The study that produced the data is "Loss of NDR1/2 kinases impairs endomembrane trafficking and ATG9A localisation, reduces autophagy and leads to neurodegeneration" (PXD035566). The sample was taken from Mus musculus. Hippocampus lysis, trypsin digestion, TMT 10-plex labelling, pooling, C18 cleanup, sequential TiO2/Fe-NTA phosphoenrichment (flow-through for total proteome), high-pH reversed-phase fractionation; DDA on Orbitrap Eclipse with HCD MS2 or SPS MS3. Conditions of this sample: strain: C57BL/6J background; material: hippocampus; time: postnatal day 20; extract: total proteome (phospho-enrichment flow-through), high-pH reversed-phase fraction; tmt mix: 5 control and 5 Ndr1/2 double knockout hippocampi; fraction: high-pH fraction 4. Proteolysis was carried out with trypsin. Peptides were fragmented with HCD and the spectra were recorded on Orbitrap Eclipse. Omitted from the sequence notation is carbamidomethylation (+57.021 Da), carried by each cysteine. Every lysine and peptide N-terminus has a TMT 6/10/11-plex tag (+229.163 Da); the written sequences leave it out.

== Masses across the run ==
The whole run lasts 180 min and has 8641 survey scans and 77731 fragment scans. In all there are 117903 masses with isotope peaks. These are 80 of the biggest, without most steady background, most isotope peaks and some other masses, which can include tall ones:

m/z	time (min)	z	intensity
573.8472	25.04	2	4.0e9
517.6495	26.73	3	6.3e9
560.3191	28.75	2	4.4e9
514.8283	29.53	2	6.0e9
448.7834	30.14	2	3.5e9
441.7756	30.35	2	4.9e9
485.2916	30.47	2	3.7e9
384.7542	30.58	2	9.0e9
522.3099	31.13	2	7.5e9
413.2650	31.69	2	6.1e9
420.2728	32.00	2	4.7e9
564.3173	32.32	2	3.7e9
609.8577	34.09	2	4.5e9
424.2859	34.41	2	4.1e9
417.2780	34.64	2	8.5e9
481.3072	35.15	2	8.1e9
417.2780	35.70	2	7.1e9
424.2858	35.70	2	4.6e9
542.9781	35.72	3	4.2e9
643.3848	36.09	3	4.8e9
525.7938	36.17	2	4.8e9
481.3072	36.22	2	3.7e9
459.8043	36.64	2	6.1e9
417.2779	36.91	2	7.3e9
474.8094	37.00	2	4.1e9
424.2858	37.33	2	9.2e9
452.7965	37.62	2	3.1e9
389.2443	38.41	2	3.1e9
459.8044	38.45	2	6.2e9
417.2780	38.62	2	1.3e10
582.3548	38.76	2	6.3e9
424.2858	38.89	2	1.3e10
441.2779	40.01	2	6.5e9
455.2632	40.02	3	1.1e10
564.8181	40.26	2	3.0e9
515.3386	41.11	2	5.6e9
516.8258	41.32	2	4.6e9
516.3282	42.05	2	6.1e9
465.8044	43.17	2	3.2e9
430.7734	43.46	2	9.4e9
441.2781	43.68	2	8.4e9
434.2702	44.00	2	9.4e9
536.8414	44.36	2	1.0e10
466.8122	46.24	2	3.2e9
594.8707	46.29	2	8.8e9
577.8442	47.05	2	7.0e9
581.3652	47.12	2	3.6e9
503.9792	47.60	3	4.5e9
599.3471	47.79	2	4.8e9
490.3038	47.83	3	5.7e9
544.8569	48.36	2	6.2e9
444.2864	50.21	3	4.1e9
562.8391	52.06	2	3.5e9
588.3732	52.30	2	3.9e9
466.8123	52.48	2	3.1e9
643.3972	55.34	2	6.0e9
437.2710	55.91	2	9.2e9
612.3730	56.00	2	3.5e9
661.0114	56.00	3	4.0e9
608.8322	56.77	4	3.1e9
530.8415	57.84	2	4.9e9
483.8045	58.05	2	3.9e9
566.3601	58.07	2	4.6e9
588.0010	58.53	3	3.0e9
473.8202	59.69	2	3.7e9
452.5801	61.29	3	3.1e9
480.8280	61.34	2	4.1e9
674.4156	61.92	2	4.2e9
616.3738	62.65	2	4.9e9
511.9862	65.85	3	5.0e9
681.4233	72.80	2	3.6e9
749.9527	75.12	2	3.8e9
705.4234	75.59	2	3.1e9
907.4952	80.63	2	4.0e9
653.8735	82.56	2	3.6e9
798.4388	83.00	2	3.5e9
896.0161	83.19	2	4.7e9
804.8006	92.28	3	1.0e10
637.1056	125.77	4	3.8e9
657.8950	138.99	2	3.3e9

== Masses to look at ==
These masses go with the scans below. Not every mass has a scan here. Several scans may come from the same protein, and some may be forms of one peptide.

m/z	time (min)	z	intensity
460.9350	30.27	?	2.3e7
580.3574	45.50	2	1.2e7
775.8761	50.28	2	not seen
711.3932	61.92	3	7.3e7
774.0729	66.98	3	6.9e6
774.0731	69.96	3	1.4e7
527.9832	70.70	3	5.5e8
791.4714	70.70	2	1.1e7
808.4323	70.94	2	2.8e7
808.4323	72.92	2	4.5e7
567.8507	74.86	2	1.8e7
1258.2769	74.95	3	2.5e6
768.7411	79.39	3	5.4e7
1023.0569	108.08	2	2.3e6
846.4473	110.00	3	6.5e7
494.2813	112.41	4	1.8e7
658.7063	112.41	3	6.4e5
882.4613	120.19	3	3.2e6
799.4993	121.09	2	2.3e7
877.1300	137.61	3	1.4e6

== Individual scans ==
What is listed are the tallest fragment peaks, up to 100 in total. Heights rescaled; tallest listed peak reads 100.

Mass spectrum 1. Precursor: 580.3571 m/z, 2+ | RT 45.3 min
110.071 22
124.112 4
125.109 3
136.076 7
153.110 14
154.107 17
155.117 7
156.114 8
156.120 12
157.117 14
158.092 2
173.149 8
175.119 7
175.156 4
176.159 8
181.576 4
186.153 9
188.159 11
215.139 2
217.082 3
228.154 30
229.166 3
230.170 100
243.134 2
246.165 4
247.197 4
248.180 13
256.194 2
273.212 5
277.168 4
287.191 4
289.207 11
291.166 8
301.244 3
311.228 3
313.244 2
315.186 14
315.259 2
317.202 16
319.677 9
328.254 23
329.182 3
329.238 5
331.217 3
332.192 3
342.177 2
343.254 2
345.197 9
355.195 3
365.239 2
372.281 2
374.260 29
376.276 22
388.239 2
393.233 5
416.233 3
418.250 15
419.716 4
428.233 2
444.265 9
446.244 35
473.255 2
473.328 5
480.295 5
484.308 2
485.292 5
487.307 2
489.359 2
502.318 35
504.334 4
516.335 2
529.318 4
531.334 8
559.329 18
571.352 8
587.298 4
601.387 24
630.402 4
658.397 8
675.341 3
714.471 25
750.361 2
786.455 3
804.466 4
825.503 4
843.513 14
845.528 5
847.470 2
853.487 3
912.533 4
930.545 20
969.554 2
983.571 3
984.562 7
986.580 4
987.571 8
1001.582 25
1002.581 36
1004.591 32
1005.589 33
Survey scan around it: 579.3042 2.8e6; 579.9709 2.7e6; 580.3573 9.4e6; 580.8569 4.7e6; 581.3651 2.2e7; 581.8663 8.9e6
Fragment annotation: no ion series assigned
Call: no reliable match

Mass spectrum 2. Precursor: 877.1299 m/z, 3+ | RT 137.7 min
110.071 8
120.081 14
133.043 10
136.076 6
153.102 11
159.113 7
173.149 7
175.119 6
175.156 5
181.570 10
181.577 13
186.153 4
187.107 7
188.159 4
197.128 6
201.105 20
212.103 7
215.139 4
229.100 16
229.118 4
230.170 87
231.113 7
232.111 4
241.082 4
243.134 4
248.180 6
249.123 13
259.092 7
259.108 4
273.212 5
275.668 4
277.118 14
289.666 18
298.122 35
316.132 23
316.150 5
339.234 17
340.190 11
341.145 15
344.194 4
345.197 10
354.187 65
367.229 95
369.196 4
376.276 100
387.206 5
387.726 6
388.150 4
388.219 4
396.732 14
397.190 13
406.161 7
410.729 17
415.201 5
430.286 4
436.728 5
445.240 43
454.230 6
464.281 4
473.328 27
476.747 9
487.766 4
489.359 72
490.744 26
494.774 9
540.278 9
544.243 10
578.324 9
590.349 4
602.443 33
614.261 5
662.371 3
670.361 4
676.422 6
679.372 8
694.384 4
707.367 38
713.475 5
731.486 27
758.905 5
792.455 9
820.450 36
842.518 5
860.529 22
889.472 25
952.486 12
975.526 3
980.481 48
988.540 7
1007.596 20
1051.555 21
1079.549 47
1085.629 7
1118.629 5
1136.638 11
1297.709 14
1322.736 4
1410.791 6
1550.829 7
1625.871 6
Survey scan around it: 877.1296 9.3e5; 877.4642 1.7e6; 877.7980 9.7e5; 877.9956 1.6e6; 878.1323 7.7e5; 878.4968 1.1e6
Fragment annotation: y1 +K at 376.28 | y2 +L at 489.36 | y3 +L at 602.44 | y4 +E at 731.49 | y5 +E at 860.53 | y6 +F at 1007.60 | y7 +E at 1136.64 | y9 +SV at 1322.74 | y11 +PM at 1550.83 | b1 +H at 367.23 | b2 +P at 464.28 | b3 +N at 578.32 | b3^2+ at 289.67 | b4 +E at 707.37 | b4^2+ at 354.19 | b5 +I at 820.45 | b5^2+ at 410.73 | b6 +C at 980.48 | b6^2+ at 490.74 | b7 +V at 1079.55 | b7^2+ at 540.28 | y4-H2O at 713.48 | y5-H2O at 842.52 | y7-H2O at 1118.63 | a1 at 339.23 | a4 at 679.37 | a5 at 792.46 | a6 at 952.49 | a7 at 1051.56 | SV-CO internal at 159.11 | SV internal at 187.11 | VP internal at 197.13 | PM-CO internal at 201.11 | PN internal at 212.10 | EI-CO internal at 215.14 | PM internal at 229.10 | VE internal at 229.12 | EE-H2O internal at 241.08 | EI internal at 243.13 | EF-CO internal at 249.12 | EE internal at 259.09 | EF-H2O internal at 259.11 | EF internal at 277.12 | PMS-H2O internal at 298.12 | PMS internal at 316.13 | SVE internal at 316.15 | PNE internal at 341.15 | EFE-H2O internal at 388.15 | EFE internal at 406.16 | VPMS internal at 415.20 | PNEI internal at 454.23 | PMSVE internal at 544.24 | PNEIC internal at 614.26 | immonium H at 110.07 | immonium F at 120.08 | immonium C(cam) at 133.04 | whole tag at 230.17
Call: HPNEICVPMSVEFEELLK
Reliability: 99%
Also possible: none
From: Splicing factor 3A subunit 3 (Sf3a3, Q9D554)
Probably co-isolated: DLPDVQELITQVR (2+), giving y1 at 175.12 | b4 at 670.36 | y9 at 1085.63 | y11 at 1297.71 | y12 at 1410.79

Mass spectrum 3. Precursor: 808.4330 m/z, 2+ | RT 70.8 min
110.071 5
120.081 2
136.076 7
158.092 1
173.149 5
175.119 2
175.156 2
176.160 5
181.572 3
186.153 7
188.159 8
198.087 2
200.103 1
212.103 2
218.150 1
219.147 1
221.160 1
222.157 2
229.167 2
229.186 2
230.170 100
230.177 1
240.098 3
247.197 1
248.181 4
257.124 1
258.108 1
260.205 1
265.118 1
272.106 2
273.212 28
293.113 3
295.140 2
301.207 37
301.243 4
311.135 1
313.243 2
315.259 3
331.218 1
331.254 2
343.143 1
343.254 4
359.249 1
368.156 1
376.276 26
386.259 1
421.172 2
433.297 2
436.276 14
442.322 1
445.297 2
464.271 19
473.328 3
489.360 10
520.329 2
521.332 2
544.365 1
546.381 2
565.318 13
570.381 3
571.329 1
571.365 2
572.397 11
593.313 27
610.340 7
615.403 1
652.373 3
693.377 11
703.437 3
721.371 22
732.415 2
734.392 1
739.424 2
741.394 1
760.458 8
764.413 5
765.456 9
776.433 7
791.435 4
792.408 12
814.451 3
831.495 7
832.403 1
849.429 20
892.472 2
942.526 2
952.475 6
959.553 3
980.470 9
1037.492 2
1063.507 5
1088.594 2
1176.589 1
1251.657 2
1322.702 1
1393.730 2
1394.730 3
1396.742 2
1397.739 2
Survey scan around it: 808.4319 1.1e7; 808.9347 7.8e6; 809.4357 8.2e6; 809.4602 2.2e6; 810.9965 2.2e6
Fragment annotation: y1 +K at 376.28 | y2 +L at 489.36 | b1 +A at 301.21 | b2 +Y at 464.27 | b3 +E at 593.31 | b4 +Q at 721.37 | b5 +A at 792.41 | b6 +G at 849.43 | b7 +M at 980.47 | y1-NH3 at 359.25 | y3-CH4SO at 572.40 | y4-CH4SO at 703.44 | y5-CH4SO at 760.46 | y6-CH4SO at 831.50 | y7-CH4SO at 959.55 | y8-CH4SO at 1088.59 | y9-CH4SO at 1251.66 | b6-NH3 at 832.40 | b8-CH4SO at 1063.51 | b9-CH4SO at 1176.59 | a1 at 273.21 | a2 at 436.28 | a3 at 565.32 | a4 at 693.38 | a5 at 764.41 | a7 at 952.48 | precursor-CH4SO^2+ at 776.43 | QA internal at 200.10 | EQ-H2O internal at 240.10 | QAG internal at 257.12 | EQ internal at 258.11 | YE-CO internal at 265.12 | YE internal at 293.11 | YEQ internal at 421.17 | immonium Y at 136.08 | whole tag at 230.17
Call: AYEQAGMM[Oxidation]LK
Reliability: 95%
Also possible: none
From: Gamma-soluble NSF attachment protein (Napg, Q9CWZ7)

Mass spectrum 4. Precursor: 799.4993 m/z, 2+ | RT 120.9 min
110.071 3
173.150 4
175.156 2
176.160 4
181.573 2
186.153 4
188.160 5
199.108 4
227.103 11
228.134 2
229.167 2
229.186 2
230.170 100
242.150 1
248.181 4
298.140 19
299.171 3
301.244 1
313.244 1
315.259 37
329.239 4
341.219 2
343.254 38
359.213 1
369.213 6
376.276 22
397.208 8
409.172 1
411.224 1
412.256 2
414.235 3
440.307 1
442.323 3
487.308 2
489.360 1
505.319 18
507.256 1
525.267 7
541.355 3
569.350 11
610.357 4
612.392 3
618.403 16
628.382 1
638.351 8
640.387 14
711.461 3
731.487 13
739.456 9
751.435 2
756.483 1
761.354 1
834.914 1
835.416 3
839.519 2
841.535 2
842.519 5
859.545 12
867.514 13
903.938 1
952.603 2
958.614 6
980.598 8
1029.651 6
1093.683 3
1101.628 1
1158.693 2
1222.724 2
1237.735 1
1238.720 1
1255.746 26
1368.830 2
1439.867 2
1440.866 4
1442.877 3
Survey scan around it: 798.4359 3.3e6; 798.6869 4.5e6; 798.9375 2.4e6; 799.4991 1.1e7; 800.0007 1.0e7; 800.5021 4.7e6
Fragment annotation: y1 +K at 376.28 | y2 +E at 505.32 | y3 +I at 618.40 | y4 +L at 731.49 | y5 +Q at 859.55 | y6 +V at 958.61 | y7 +A at 1029.65 | y8 +E at 1158.69 | y9 +P at 1255.75 | y9^2+ at 628.38 | b1 +L at 343.25 | b2 +P at 440.31 | b3 +E at 569.35 | b4 +A at 640.39 | b5 +V at 739.46 | b6 +Q at 867.51 | b7 +L at 980.60 | b8 +I at 1093.68 | b9 +E at 1222.72 | y2-H2O at 487.31 | y5-H2O at 841.54 | y5-NH3 at 842.52 | y9-H2O at 1237.74 | y9-NH3 at 1238.72 | a1 at 315.26 | a3 at 541.36 | a4 at 612.39 | a5 at 711.46 | a6 at 839.52 | a7 at 952.60 | PE-CO internal at 199.11 | PE internal at 227.10 | VQ internal at 228.13 | QL internal at 242.15 | PEA internal at 298.14 | AVQ internal at 299.17 | VQL internal at 341.22 | PEAV internal at 397.21 | AVQL internal at 412.26 | PEAVQ internal at 525.27 | PEAVQL internal at 638.35 | whole tag at 230.17
Call: LPEAVQLIEK
Reliability: 99%
Also possible: none
From: Gamma-soluble NSF attachment protein (Napg, Q9CWZ7)

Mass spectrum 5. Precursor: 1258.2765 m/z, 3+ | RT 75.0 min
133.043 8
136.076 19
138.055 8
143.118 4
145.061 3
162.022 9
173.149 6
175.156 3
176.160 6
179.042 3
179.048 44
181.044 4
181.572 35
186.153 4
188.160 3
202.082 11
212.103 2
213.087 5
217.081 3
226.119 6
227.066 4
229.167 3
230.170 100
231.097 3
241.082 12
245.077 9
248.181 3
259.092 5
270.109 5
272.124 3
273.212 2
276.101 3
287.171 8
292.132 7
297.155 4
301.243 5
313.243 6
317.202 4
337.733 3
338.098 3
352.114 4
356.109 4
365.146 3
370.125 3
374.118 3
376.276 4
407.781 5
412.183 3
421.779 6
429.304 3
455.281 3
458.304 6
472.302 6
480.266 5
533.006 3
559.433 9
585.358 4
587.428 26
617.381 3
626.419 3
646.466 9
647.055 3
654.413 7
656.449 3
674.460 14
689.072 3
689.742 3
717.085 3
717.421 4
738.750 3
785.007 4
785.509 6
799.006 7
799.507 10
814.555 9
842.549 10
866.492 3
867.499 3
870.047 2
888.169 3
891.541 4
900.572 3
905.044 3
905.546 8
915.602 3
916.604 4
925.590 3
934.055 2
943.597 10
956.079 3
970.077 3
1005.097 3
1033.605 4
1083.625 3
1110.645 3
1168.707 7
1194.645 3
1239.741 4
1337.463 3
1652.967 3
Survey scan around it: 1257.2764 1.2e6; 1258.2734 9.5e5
Fragment annotation: y1 +C at 179.05 | y2 +L at 292.13 | b1 +K at 587.43 | b2 +S at 674.46 | b2^2+ at 337.73 | b4 +PA at 842.55 | b4^2+ at 421.78 | b5 +T at 943.60 | b5^2+ at 472.30 | b7 +PQ at 1168.71 | b8 +A at 1239.74 | b9^2+ +K at 799.01 | b11^2+ +PD at 905.04 | b2-H2O at 656.45 | b5-H2O at 925.59 | a1 at 559.43 | a2 at 646.47 | a4 at 814.56 | a5 at 915.60 | SGG internal at 202.08 | PDG internal at 270.11 | AAE internal at 272.12 | AGM[Oxidation] internal at 276.10 | PQA internal at 297.16 | EED-H2O internal at 356.11 | YSGG internal at 365.15 | EED internal at 374.12 | PDGAA internal at 412.18 | PQAK internal at 654.41 | PQAKPD internal at 866.49 | immonium C(cam) at 133.04 | immonium Y at 136.08 | whole tag at 230.17 | b9^2+ isotope at 799.51 | PQAKPD internal isotope at 867.50 | b11^2+ isotope at 905.55 | a5 isotope at 916.60
Call: KSPATPQAKPDGAAGM[Oxidation]AAEEEEDEYSGGLC at M+3
Reliability: 90%
Also possible: none
From: Gamma-soluble NSF attachment protein (Napg, Q9CWZ7)

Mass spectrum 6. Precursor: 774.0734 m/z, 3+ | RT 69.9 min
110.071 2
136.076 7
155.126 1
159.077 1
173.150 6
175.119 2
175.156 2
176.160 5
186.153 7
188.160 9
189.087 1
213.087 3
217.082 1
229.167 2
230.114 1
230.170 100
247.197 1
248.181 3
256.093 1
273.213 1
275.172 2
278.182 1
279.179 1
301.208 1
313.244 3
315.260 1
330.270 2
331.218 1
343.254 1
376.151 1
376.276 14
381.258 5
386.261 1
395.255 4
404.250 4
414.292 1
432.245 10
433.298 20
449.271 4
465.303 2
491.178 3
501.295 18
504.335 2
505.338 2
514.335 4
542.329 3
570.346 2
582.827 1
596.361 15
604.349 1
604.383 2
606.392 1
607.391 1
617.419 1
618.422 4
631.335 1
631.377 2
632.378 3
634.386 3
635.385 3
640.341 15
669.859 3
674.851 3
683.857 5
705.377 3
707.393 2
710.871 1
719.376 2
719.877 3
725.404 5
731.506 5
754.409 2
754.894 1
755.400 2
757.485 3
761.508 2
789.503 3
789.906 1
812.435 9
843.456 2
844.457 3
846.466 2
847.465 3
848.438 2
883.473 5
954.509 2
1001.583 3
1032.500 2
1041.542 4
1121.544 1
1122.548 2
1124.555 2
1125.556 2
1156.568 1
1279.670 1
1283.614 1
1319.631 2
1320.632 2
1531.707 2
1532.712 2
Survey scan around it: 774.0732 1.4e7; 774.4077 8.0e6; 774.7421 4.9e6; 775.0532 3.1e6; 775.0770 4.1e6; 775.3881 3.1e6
Fragment annotation: y1 +K at 376.28 | y2 +G at 433.30 | y3 +Y at 596.36 | y4 +E at 725.40 | y5 +S at 812.44 | y6 +A at 883.47 | y7 +A at 954.51 | y8 +S at 1041.54 | y9 +D at 1156.57 | y10 +Y at 1319.63 | y12 +PD at 1531.71 | b1 +W[Oxidation] at 432.25 | b2 +K at 789.50 | b2^2+ at 395.26 | b4 +PD at 1001.58 | b4^2+ at 501.30 | b5^2+ +Y at 582.83 | b6 +D at 1279.67 | b6^2+ at 640.34 | b7^2+ +S at 683.86 | b8^2+ +A at 719.38 | b9^2+ +A at 754.89 | y4-H2O at 707.39 | b6-H2O^2+ at 631.34 | b7-H2O^2+ at 674.85 | a1 at 404.25 | a2 at 761.51 | SAA internal at 230.11 | PDY internal at 376.15 | PDYD internal at 491.18 | KPD internal at 570.35 | immonium Y at 136.08 | whole tag at 230.17 | b8^2+ isotope at 719.88 | b9^2+ isotope at 755.40 | y10 isotope at 1320.63 | y12 isotope at 1532.71
Call: W[Oxidation]KPDYDSAASEYGK
Reliability: 90%
Also possible: none
From: Gamma-soluble NSF attachment protein (Napg, Q9CWZ7)

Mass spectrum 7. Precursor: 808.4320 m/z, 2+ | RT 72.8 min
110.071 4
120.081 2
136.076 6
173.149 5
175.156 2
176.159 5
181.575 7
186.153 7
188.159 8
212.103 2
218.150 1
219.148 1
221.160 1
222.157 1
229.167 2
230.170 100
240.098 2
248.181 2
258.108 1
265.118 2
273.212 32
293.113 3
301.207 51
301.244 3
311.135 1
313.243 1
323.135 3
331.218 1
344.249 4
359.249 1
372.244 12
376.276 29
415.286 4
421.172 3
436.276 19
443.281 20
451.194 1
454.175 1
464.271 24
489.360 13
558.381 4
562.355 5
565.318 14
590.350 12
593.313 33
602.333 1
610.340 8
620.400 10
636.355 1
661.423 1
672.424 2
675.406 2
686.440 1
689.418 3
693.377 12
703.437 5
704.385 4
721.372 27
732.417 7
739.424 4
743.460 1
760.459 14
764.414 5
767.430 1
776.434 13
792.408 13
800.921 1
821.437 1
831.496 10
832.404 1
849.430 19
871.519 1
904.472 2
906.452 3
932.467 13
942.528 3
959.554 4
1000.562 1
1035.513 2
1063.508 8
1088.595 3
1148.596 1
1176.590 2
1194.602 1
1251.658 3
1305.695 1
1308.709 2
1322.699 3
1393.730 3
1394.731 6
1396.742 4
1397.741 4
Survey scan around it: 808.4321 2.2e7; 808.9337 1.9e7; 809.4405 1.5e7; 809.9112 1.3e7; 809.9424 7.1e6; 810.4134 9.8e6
Same precursor as scan 3, but 2 min later. A modification may sit on another residue here, which would move the fragments between the two sites. The peaks in common include that scan's b1, b2, b3, b4, b5, b6, y1 and y2.
Fragment annotation: y1 +K at 376.28 | y2 +L at 489.36 | y3 +M at 620.40 | y4 +M[Oxidation] at 767.43 | b1 +A at 301.21 | b2 +Y at 464.27 | b3 +E at 593.31 | b4 +Q at 721.37 | b5 +A at 792.41 | b6 +G at 849.43 | y1-NH3 at 359.25 | y4-CH4SO at 703.44 | y5-CH4SO at 760.46 | y6-CH4SO at 831.50 | y7-CH4SO at 959.55 | y8-CH4SO at 1088.60 | y9-CH4SO at 1251.66 | b6-NH3 at 832.40 | b7-CH4SO at 932.47 | b8-CH4SO at 1063.51 | b9-CH4SO at 1176.59 | a1 at 273.21 | a2 at 436.28 | a3 at 565.32 | a4 at 693.38 | a5 at 764.41 | a6 at 821.44 | precursor-CH4SO^2+ at 776.43 | EQ-H2O internal at 240.10 | EQ internal at 258.11 | YE-CO internal at 265.12 | YE internal at 293.11 | YEQ internal at 421.17 | immonium Y at 136.08 | whole tag at 230.17
Call: AYEQAGM[Oxidation]MLK
Reliability: 98%
Also possible: none
From: Gamma-soluble NSF attachment protein (Napg, Q9CWZ7)

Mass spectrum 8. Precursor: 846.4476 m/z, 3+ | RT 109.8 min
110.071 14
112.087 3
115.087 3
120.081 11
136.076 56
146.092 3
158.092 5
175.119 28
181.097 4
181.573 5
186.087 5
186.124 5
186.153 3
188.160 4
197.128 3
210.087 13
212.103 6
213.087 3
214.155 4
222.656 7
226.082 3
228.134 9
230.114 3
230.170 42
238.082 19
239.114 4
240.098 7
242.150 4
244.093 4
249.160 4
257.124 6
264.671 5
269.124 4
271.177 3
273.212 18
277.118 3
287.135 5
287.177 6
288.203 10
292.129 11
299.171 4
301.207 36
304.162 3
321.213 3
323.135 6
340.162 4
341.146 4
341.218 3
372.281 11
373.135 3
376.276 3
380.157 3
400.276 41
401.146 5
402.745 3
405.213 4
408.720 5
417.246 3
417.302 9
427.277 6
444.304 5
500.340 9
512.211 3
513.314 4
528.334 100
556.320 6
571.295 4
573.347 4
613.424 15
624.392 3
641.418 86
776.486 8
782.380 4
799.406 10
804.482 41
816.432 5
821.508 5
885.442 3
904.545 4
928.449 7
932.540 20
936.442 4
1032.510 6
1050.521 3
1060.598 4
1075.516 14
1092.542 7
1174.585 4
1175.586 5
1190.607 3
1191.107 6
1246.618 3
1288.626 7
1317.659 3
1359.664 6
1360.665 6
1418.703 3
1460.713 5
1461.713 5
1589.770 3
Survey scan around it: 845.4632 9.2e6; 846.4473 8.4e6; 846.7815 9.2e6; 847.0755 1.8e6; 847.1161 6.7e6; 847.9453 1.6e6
Fragment annotation: y1 +R at 175.12 | y2 +L at 288.20 | y3 +R at 444.30 | y3^2+ at 222.66 | y4 +E at 573.35 | y4^2+ at 287.18 | y6 +NE at 816.43 | y6^2+ at 408.72 | y8 +FE at 1092.54 | b1 +A at 301.21 | b2 +V at 400.28 | b3 +Q at 528.33 | b4 +L at 641.42 | b5 +Y at 804.48 | b6 +Q at 932.54 | b7 +Q at 1060.60 | y1-NH3 at 158.09 | y2-NH3 at 271.18 | y3-NH3 at 427.28 | y4-NH3 at 556.32 | y6-NH3 at 799.41 | y7-NH3 at 928.45 | y8-NH3 at 1075.52 | y9-NH3 at 1174.59 | y10-NH3 at 1288.63 | y11-NH3 at 1359.66 | y12-NH3 at 1460.71 | b4-NH3 at 624.39 | a1 at 273.21 | a2 at 372.28 | a3 at 500.34 | a4 at 613.42 | a5 at 776.49 | a6 at 904.55 | AN internal at 186.09 | QT-H2O internal at 212.10 | QL-CO internal at 214.16 | EN-H2O internal at 226.08 | VQ internal at 228.13 | QT internal at 230.11 | QL internal at 242.15 | EN internal at 244.09 | QQ internal at 257.12 | TAN-H2O internal at 269.12 | FE internal at 277.12 | TAN internal at 287.14 | YQ internal at 292.13 | VQL internal at 341.22 | ENE internal at 373.14 | QLY internal at 405.21 | immonium R-NH3 at 112.09 | immonium F at 120.08 | immonium Y at 136.08 | whole tag at 230.17 | y9-NH3 isotope at 1175.59 | y11-NH3 isotope at 1360.67 | y12-NH3 isotope at 1461.71
Call: AVQLYQQTANVFENEERLR
Reliability: 99%
Also possible: none
From: Gamma-soluble NSF attachment protein (Napg, Q9CWZ7)

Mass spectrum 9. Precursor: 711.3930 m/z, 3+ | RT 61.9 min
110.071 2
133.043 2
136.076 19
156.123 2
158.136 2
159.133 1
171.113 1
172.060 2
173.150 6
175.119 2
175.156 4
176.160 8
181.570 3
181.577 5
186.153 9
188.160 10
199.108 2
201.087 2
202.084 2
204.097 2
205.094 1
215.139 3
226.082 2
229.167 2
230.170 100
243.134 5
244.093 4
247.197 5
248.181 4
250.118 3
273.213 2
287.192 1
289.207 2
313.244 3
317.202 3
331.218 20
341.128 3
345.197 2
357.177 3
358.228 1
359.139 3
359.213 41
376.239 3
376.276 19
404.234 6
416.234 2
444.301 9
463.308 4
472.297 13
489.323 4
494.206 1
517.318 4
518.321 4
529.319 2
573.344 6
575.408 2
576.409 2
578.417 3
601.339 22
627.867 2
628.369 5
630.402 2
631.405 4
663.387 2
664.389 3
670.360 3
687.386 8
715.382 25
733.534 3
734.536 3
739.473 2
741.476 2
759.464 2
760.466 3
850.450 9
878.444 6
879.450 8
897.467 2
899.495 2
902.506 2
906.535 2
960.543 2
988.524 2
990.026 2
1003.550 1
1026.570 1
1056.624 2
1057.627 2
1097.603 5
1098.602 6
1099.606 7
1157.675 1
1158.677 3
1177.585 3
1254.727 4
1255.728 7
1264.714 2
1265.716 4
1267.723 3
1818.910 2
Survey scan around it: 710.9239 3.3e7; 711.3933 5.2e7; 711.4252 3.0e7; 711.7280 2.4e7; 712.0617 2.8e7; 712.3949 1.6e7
Fragment annotation: y1 +K at 376.28 | y2 +K at 733.53 | y4 +CY at 1056.62 | y5 +T at 1157.68 | y6 +P at 1254.73 | y6^2+ at 627.87 | b1 +E at 359.21 | b2 +I at 472.30 | b3 +E at 601.34 | b4 +N at 715.38 | b5 +Y at 878.44 | a1 at 331.22 | a2 at 444.30 | a3 at 573.34 | a4 at 687.39 | a5 at 850.45 | PTC-H2O internal at 341.13 | IEN internal at 357.18 | PTC internal at 359.14 | immonium C(cam) at 133.04 | immonium Y at 136.08 | whole tag at 230.17 | y4 isotope at 1057.63
Call: EIENYPTCYKK
Reliability: 99%
Also possible: none
From: Gamma-soluble NSF attachment protein (Napg, Q9CWZ7)

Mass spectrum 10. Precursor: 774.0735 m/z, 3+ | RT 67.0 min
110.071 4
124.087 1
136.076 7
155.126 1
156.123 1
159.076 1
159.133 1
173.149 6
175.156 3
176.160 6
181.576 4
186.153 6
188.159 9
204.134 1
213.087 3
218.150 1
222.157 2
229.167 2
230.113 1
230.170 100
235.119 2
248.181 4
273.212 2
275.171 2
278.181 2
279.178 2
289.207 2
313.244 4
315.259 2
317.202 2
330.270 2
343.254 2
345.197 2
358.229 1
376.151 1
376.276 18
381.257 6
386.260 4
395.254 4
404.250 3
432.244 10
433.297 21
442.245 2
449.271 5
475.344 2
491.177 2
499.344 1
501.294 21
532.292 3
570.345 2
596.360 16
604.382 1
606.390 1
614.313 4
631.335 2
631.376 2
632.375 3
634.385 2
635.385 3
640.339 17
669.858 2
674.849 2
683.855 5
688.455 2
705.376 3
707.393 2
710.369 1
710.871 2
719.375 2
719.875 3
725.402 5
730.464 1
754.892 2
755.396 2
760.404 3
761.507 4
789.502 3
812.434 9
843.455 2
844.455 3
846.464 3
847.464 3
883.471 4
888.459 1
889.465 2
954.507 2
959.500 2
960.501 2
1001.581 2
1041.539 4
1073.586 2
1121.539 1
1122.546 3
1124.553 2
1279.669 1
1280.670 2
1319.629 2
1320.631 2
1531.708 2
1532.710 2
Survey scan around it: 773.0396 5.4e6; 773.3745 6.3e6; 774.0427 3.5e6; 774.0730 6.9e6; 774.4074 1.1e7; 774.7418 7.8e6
Same precursor as scan 6, but 3 min earlier. Recurring here: scan 6's y3, y4, y5, y6, y7, y8, y10 and y12.
Fragment annotation: y1 +K at 376.28 | y2 +G at 433.30 | y3 +Y at 596.36 | y4 +E at 725.40 | y5 +S at 812.43 | y6 +A at 883.47 | y7 +A at 954.51 | y8 +S at 1041.54 | y10 +YD at 1319.63 | y12 +PD at 1531.71 | b1 +W[Oxidation] at 432.24 | b2 +K at 789.50 | b2^2+ at 395.25 | b4 +PD at 1001.58 | b4^2+ at 501.29 | b6 +YD at 1279.67 | b6^2+ at 640.34 | b7^2+ +S at 683.86 | b8^2+ +A at 719.38 | b9^2+ +A at 754.89 | y4-H2O at 707.39 | b6-H2O^2+ at 631.34 | b7-H2O^2+ at 674.85 | b8-H2O^2+ at 710.37 | a1 at 404.25 | a2 at 761.51 | SAA internal at 230.11 | PDY internal at 376.15 | PDYD internal at 491.18 | KPD internal at 570.35 | immonium Y at 136.08 | whole tag at 230.17 | b8-H2O^2+ isotope at 710.87 | b8^2+ isotope at 719.88 | b9^2+ isotope at 755.40 | b6 isotope at 1280.67 | y10 isotope at 1320.63 | y12 isotope at 1532.71
Call: W[Oxidation]KPDYDSAASEYGK
Reliability: 90%
Also possible: none
From: Gamma-soluble NSF attachment protein (Napg, Q9CWZ7)

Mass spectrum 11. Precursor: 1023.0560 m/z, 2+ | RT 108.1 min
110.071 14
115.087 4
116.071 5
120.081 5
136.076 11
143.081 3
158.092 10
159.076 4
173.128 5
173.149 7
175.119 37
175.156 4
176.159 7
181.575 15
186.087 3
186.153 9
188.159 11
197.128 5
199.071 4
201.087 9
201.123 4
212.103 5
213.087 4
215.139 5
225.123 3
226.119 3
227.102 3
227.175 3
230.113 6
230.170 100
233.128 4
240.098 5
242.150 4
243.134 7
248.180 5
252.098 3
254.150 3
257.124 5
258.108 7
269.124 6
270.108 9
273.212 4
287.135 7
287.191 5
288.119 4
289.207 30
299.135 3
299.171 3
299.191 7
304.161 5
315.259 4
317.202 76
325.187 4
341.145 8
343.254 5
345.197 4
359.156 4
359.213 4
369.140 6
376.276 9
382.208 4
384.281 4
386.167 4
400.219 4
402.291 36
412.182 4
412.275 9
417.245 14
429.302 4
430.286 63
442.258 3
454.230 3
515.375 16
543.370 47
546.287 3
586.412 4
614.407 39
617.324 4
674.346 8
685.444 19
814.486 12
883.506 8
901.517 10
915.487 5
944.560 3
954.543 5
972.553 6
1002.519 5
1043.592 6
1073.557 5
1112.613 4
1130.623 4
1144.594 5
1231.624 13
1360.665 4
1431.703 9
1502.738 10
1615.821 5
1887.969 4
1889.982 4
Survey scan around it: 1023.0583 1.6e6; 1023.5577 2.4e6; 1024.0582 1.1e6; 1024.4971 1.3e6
Fragment annotation: y1 +R at 175.12 | y2 +E at 304.16 | y3 +L at 417.25 | y4 +E at 546.29 | y5 +A at 617.32 | y6 +G at 674.35 | y8 +LQ at 915.49 | y9 +S at 1002.52 | y10 +A at 1073.56 | y11 +A at 1144.59 | y12 +S at 1231.62 | y13 +E at 1360.67 | y14 +A at 1431.70 | y15 +A at 1502.74 | y16 +L at 1615.82 | b1 +S at 317.20 | b2 +L at 430.29 | b3 +L at 543.37 | b4 +A at 614.41 | b5 +A at 685.44 | b6 +E at 814.49 | b7 +S at 901.52 | b8 +A at 972.55 | b9 +A at 1043.59 | b10 +S at 1130.62 | y1-NH3 at 158.09 | y2-NH3 at 287.14 | y3-NH3 at 400.22 | b2-H2O at 412.28 | b7-H2O at 883.51 | b8-H2O at 954.54 | b10-H2O at 1112.61 | a1 at 289.21 | a2 at 402.29 | a3 at 515.38 | a4 at 586.41 | a8 at 944.56 | AA-CO internal at 115.09 | AA internal at 143.08 | SA internal at 159.08 | SL-CO internal at 173.13 | QG internal at 186.09 | AE internal at 201.09 | SL internal at 201.12 | SAA-H2O internal at 212.10 | EL-CO internal at 215.14 | EL-H2O internal at 225.12 | LL internal at 227.18 | SAA internal at 230.11 | GAE-H2O internal at 240.10 | LQ internal at 242.15 | EL internal at 243.13 | QGA internal at 257.12 | GAE internal at 258.11 | AES-H2O internal at 270.11 | AES internal at 288.12 | LQG internal at 299.17 | AAES internal at 359.16 | QGAE internal at 386.17 | whole tag at 230.17
Call: SLLAAESAASLQGAELER
Reliability: 99%
Also possible: none
From: Proton myo-inositol cotransporter (Slc2a13, Q3UHK1)

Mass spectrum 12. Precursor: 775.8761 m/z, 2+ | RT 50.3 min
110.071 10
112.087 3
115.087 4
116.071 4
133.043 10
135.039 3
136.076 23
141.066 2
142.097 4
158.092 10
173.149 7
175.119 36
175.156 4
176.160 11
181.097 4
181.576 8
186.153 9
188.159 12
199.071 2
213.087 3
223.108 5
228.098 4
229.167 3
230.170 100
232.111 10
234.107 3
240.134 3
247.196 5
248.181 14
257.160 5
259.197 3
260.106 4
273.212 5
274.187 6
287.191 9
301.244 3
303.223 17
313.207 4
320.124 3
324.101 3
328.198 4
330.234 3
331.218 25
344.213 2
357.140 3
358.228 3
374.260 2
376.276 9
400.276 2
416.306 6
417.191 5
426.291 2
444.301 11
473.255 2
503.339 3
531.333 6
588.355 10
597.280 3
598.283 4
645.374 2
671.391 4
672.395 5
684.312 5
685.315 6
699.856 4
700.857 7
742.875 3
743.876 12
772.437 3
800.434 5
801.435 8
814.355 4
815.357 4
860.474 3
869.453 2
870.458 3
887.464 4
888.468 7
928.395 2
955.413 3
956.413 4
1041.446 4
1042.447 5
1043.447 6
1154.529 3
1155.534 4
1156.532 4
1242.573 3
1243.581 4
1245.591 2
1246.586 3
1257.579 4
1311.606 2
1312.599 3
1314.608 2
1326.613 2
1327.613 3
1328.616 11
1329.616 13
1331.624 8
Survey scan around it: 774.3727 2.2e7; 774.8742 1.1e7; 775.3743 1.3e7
Fragment annotation: no ion series assigned
Call: unassigned

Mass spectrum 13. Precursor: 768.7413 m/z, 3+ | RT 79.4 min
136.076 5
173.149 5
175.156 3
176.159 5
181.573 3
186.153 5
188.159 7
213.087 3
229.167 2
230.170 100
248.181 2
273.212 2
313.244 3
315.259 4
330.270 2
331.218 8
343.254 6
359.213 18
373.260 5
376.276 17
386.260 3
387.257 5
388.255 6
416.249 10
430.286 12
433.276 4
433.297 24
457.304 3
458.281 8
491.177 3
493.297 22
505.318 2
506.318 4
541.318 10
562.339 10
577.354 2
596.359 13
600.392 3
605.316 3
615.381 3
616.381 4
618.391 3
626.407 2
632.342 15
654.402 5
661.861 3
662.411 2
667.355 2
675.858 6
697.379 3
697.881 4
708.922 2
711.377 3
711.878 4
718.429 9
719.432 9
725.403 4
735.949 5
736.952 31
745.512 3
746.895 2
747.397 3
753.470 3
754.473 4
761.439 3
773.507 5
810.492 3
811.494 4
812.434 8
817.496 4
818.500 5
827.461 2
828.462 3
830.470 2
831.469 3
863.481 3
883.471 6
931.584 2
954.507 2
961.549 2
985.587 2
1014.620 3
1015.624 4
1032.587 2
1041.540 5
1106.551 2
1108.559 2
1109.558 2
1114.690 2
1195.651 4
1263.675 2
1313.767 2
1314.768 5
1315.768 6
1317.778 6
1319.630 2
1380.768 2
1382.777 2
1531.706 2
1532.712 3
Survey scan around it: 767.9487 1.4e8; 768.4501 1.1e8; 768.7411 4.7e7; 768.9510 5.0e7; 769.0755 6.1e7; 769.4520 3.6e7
Compared with scan 6, the neutral mass is about 16.00 Da lighter. Shared peaks include that scan's y3, y4, y5, y6, y7, y8, y10 and y12. Shifted by that mass, divided by the ion's charge: scan 6's b1 to 416.25, b2 to 773.51, b2^2+ to 387.26, b4 to 985.59, b4^2+ to 493.30.
Fragment annotation: y1 +K at 376.28 | y2 +G at 433.30 | y3 +Y at 596.36 | y4 +E at 725.40 | y5 +S at 812.43 | y6 +A at 883.47 | y7 +A at 954.51 | y8 +S at 1041.54 | y10 +YD at 1319.63 | y12 +PD at 1531.71 | b1 +W at 416.25 | b2 +K at 773.51 | b2^2+ at 387.26 | b4 +PD at 985.59 | b4^2+ at 493.30 | b6 +YD at 1263.68 | b6^2+ at 632.34 | b7^2+ +S at 675.86 | b8^2+ +A at 711.38 | b9^2+ +A at 746.90 | a1 at 388.26 | a2 at 745.51 | PDYD internal at 491.18 | immonium Y at 136.08 | whole tag at 230.17 | b8^2+ isotope at 711.88 | b9^2+ isotope at 747.40 | y12 isotope at 1532.71
Call: WKPDYDSAASEYGK
Reliability: 99%
Also possible: none
From: Gamma-soluble NSF attachment protein (Napg, Q9CWZ7)
Probably co-isolated: EVM[Oxidation]IVGVGEK (2+), giving b2 at 458.28 | y2 at 505.32 | y3 at 562.34 | b3 at 605.32 | y5 at 718.43 | y6 at 817.50

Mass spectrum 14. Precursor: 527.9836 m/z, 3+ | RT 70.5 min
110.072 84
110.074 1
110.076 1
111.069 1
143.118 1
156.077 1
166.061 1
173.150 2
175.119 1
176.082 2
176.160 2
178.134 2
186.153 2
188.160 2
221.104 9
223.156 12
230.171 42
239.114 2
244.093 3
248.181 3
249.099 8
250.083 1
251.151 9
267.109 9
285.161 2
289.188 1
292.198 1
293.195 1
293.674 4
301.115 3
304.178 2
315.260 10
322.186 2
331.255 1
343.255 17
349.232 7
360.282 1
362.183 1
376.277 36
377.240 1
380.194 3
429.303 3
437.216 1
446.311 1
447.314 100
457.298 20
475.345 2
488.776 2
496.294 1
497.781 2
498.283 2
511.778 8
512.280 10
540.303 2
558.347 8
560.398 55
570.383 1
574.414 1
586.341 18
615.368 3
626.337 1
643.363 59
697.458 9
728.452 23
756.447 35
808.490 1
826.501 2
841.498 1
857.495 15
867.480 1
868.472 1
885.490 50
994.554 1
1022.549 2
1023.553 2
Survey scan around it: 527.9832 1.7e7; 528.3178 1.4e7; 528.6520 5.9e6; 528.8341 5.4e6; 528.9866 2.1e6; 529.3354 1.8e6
Fragment annotation: y1 +K at 376.28 | y2 +A at 447.31 | y3 +L at 560.40 | y4 +H at 697.46 | y4^2+ at 349.23 | y5 +E at 826.50 | b1 +I at 343.26 | b2 +N at 457.30 | b3 +E at 586.34 | b4 +G at 643.36 | b5 +L at 756.45 | b6 +E at 885.49 | b7 +H at 1022.55 | b7^2+ at 511.78 | y5-H2O at 808.49 | b4-NH3 at 626.34 | b6-H2O at 867.48 | b6-NH3 at 868.47 | a1 at 315.26 | a2 at 429.30 | a3 at 558.35 | a4 at 615.37 | a5 at 728.45 | a6 at 857.50 | a7 at 994.55 | HL-CO internal at 223.16 | EH-CO internal at 239.11 | NE internal at 244.09 | EH-H2O internal at 249.10 | HL internal at 251.15 | EH internal at 267.11 | NEG internal at 301.12 | HLA internal at 322.19 | LEH-H2O internal at 362.18 | LEH internal at 380.19 | GLEH internal at 437.22 | immonium H at 110.07 | whole tag at 230.17 | b7^2+ isotope at 512.28 | b7 isotope at 1023.55
Call: INEGLEHLAK
Reliability: 99%
Also possible: none
From: Gamma-soluble NSF attachment protein (Napg, Q9CWZ7)

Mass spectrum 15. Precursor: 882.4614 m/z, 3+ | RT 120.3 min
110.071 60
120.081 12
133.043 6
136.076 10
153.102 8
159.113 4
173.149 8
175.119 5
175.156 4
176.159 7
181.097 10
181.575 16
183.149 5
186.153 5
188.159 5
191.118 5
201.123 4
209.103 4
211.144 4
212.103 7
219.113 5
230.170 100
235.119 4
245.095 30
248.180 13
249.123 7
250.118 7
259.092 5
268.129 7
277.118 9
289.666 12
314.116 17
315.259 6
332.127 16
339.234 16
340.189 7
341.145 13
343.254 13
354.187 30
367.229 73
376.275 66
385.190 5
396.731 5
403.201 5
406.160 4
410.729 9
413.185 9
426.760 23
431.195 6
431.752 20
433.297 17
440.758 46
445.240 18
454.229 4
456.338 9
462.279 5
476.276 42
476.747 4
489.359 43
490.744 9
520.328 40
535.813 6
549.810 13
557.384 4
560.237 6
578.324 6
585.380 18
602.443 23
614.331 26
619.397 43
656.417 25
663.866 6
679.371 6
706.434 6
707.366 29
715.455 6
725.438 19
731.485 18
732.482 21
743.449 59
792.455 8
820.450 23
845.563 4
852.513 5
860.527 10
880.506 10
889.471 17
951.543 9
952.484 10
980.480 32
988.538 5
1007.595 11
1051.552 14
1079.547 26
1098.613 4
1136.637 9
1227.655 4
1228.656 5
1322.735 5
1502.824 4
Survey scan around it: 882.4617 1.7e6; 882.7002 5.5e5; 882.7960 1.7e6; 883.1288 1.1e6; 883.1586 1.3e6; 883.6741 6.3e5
Compared with scan 2, this peptide measures about 15.99 Da heavier. The peaks in common include that scan's y1, y2, y3, y4, y5, y6, y7 and y9.
Fragment annotation: y1 +K at 376.28 | y2 +L at 489.36 | y3 +L at 602.44 | y4 +E at 731.49 | y5 +E at 860.53 | y6 +F at 1007.60 | y7 +E at 1136.64 | y9 +SV at 1322.74 | b1 +H at 367.23 | b3 +PN at 578.32 | b3^2+ at 289.67 | b4 +E at 707.37 | b4^2+ at 354.19 | b5 +I at 820.45 | b5^2+ at 410.73 | b6 +C at 980.48 | b6^2+ at 490.74 | b7 +V at 1079.55 | y11-CH4SO at 1502.82 | a1 at 339.23 | a4 at 679.37 | a5 at 792.46 | a6 at 952.48 | a7 at 1051.55 | PM[Oxidation]S-H2O internal at 314.12 | PM[Oxidation]S internal at 332.13 | PNE internal at 341.15 | EFE internal at 406.16 | VPM[Oxidation]S internal at 431.20 | PNEI internal at 454.23 | PM[Oxidation]SVE internal at 560.24 | immonium H at 110.07 | immonium F at 120.08 | immonium C(cam) at 133.04 | whole tag at 230.17
Call: HPNEICVPM[Oxidation]SVEFEELLK
Reliability: 99%
Also possible: none
From: Splicing factor 3A subunit 3 (Sf3a3, Q9D554)
Probably co-isolated: LLEASHAFEVSDTGNLIVSGK (3+), giving y2 at 433.30 | b2 at 456.34 | y3 at 520.33 | b3 at 585.38 | y4 at 619.40 | b4 at 656.42 | y5 at 732.48 | b5 at 743.45 | y6 at 845.56 | b6 at 880.51 | b7 at 951.54 | b8 at 1098.61 | b9 at 1227.66

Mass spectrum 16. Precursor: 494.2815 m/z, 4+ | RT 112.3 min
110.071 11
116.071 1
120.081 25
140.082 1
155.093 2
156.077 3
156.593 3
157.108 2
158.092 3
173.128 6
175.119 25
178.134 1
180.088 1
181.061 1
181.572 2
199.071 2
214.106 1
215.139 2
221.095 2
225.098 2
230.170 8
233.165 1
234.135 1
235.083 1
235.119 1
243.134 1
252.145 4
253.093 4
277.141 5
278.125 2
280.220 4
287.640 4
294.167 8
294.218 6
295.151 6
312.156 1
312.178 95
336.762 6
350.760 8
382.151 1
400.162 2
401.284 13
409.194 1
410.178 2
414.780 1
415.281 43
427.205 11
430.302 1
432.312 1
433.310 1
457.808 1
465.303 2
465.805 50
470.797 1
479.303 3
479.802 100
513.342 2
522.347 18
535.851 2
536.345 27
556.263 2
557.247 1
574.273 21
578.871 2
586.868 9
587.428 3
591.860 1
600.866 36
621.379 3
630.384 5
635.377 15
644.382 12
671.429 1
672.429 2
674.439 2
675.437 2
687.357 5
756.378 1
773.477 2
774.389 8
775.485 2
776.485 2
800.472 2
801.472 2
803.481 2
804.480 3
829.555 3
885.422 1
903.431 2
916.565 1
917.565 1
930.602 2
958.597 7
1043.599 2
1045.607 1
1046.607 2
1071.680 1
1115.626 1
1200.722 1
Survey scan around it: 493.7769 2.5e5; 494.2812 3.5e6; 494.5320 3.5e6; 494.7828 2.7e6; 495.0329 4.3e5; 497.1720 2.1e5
Fragment annotation: y1 +R at 175.12 | y2 +H at 312.18 | y2^2+ at 156.59 | y3 +D at 427.21 | y3^2+ at 214.11 | y4 +F at 574.27 | y4^2+ at 287.64 | y5 +L at 687.36 | y6 +S at 774.39 | y7 +E at 903.43 | b1 +K at 587.43 | b1^2+ at 294.22 | b2^2+ +L at 350.76 | b3 +E at 829.56 | b3^2+ at 415.28 | b4 +E at 958.60 | b4^2+ at 479.80 | b5 +I at 1071.68 | b5^2+ at 536.35 | b6 +E at 1200.72 | b6^2+ at 600.87 | b7^2+ +S at 644.38 | y1-H2O at 157.11 | y1-NH3 at 158.09 | y2-H2O at 294.17 | y2-NH3 at 295.15 | y3-H2O at 409.19 | y3-NH3 at 410.18 | y4-H2O at 556.26 | y4-NH3 at 557.25 | y6-H2O at 756.38 | y7-H2O at 885.42 | b4-H2O^2+ at 470.80 | b6-H2O^2+ at 591.86 | b7-H2O^2+ at 635.38 | a4 at 930.60 | LE-CO internal at 215.14 | DH-CO internal at 225.10 | LE internal at 243.13 | DH internal at 253.09 | FDH internal at 400.16 | immonium H at 110.07 | immonium F at 120.08 | whole tag at 230.17
Call: KLEEIESLFDHR
Reliability: 99%
Also possible: none
From: Proton myo-inositol cotransporter (Slc2a13, Q3UHK1)

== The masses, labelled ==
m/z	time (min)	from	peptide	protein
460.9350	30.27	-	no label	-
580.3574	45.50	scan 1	no label	-
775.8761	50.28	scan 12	no label	-
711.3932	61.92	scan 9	EIENYPTCYKK	Napg
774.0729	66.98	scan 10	W[Oxidation]KPDYDSAASEYGK	Napg
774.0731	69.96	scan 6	W[Oxidation]KPDYDSAASEYGK	Napg
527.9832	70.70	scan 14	INEGLEHLAK	Napg
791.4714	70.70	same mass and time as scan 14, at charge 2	INEGLEHLAK	Napg
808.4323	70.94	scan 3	AYEQAGMM[Oxidation]LK	Napg
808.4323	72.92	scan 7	AYEQAGM[Oxidation]MLK	Napg
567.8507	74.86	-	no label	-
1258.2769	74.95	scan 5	KSPATPQAKPDGAAGM[Oxidation]AAEEEEDEYSGGLC at M+3	Napg
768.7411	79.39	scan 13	WKPDYDSAASEYGK	Napg
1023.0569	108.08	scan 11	SLLAAESAASLQGAELER	Slc2a13
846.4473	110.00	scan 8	AVQLYQQTANVFENEERLR	Napg
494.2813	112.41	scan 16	KLEEIESLFDHR	Slc2a13
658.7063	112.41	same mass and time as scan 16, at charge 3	KLEEIESLFDHR	Slc2a13
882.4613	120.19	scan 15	HPNEICVPM[Oxidation]SVEFEELLK	Sf3a3
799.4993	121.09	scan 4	LPEAVQLIEK	Napg
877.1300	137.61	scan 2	HPNEICVPMSVEFEELLK	Sf3a3

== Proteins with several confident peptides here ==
- Scans 3, 4, 5, 6, 7, 8, 9, 10, 13 and 14: 7 peptides of Gamma-soluble NSF attachment protein (Napg, Q9CWZ7). These scans cover residues 6-15, 27-40, 77-86, 91-100, 133-151, 186-196 and 283-312 of its 312 residues.
- Scans 11 and 16: 2 peptides of Proton myo-inositol cotransporter (Slc2a13, Q3UHK1). These scans cover residues 38-55 and 590-601 of its 637 residues.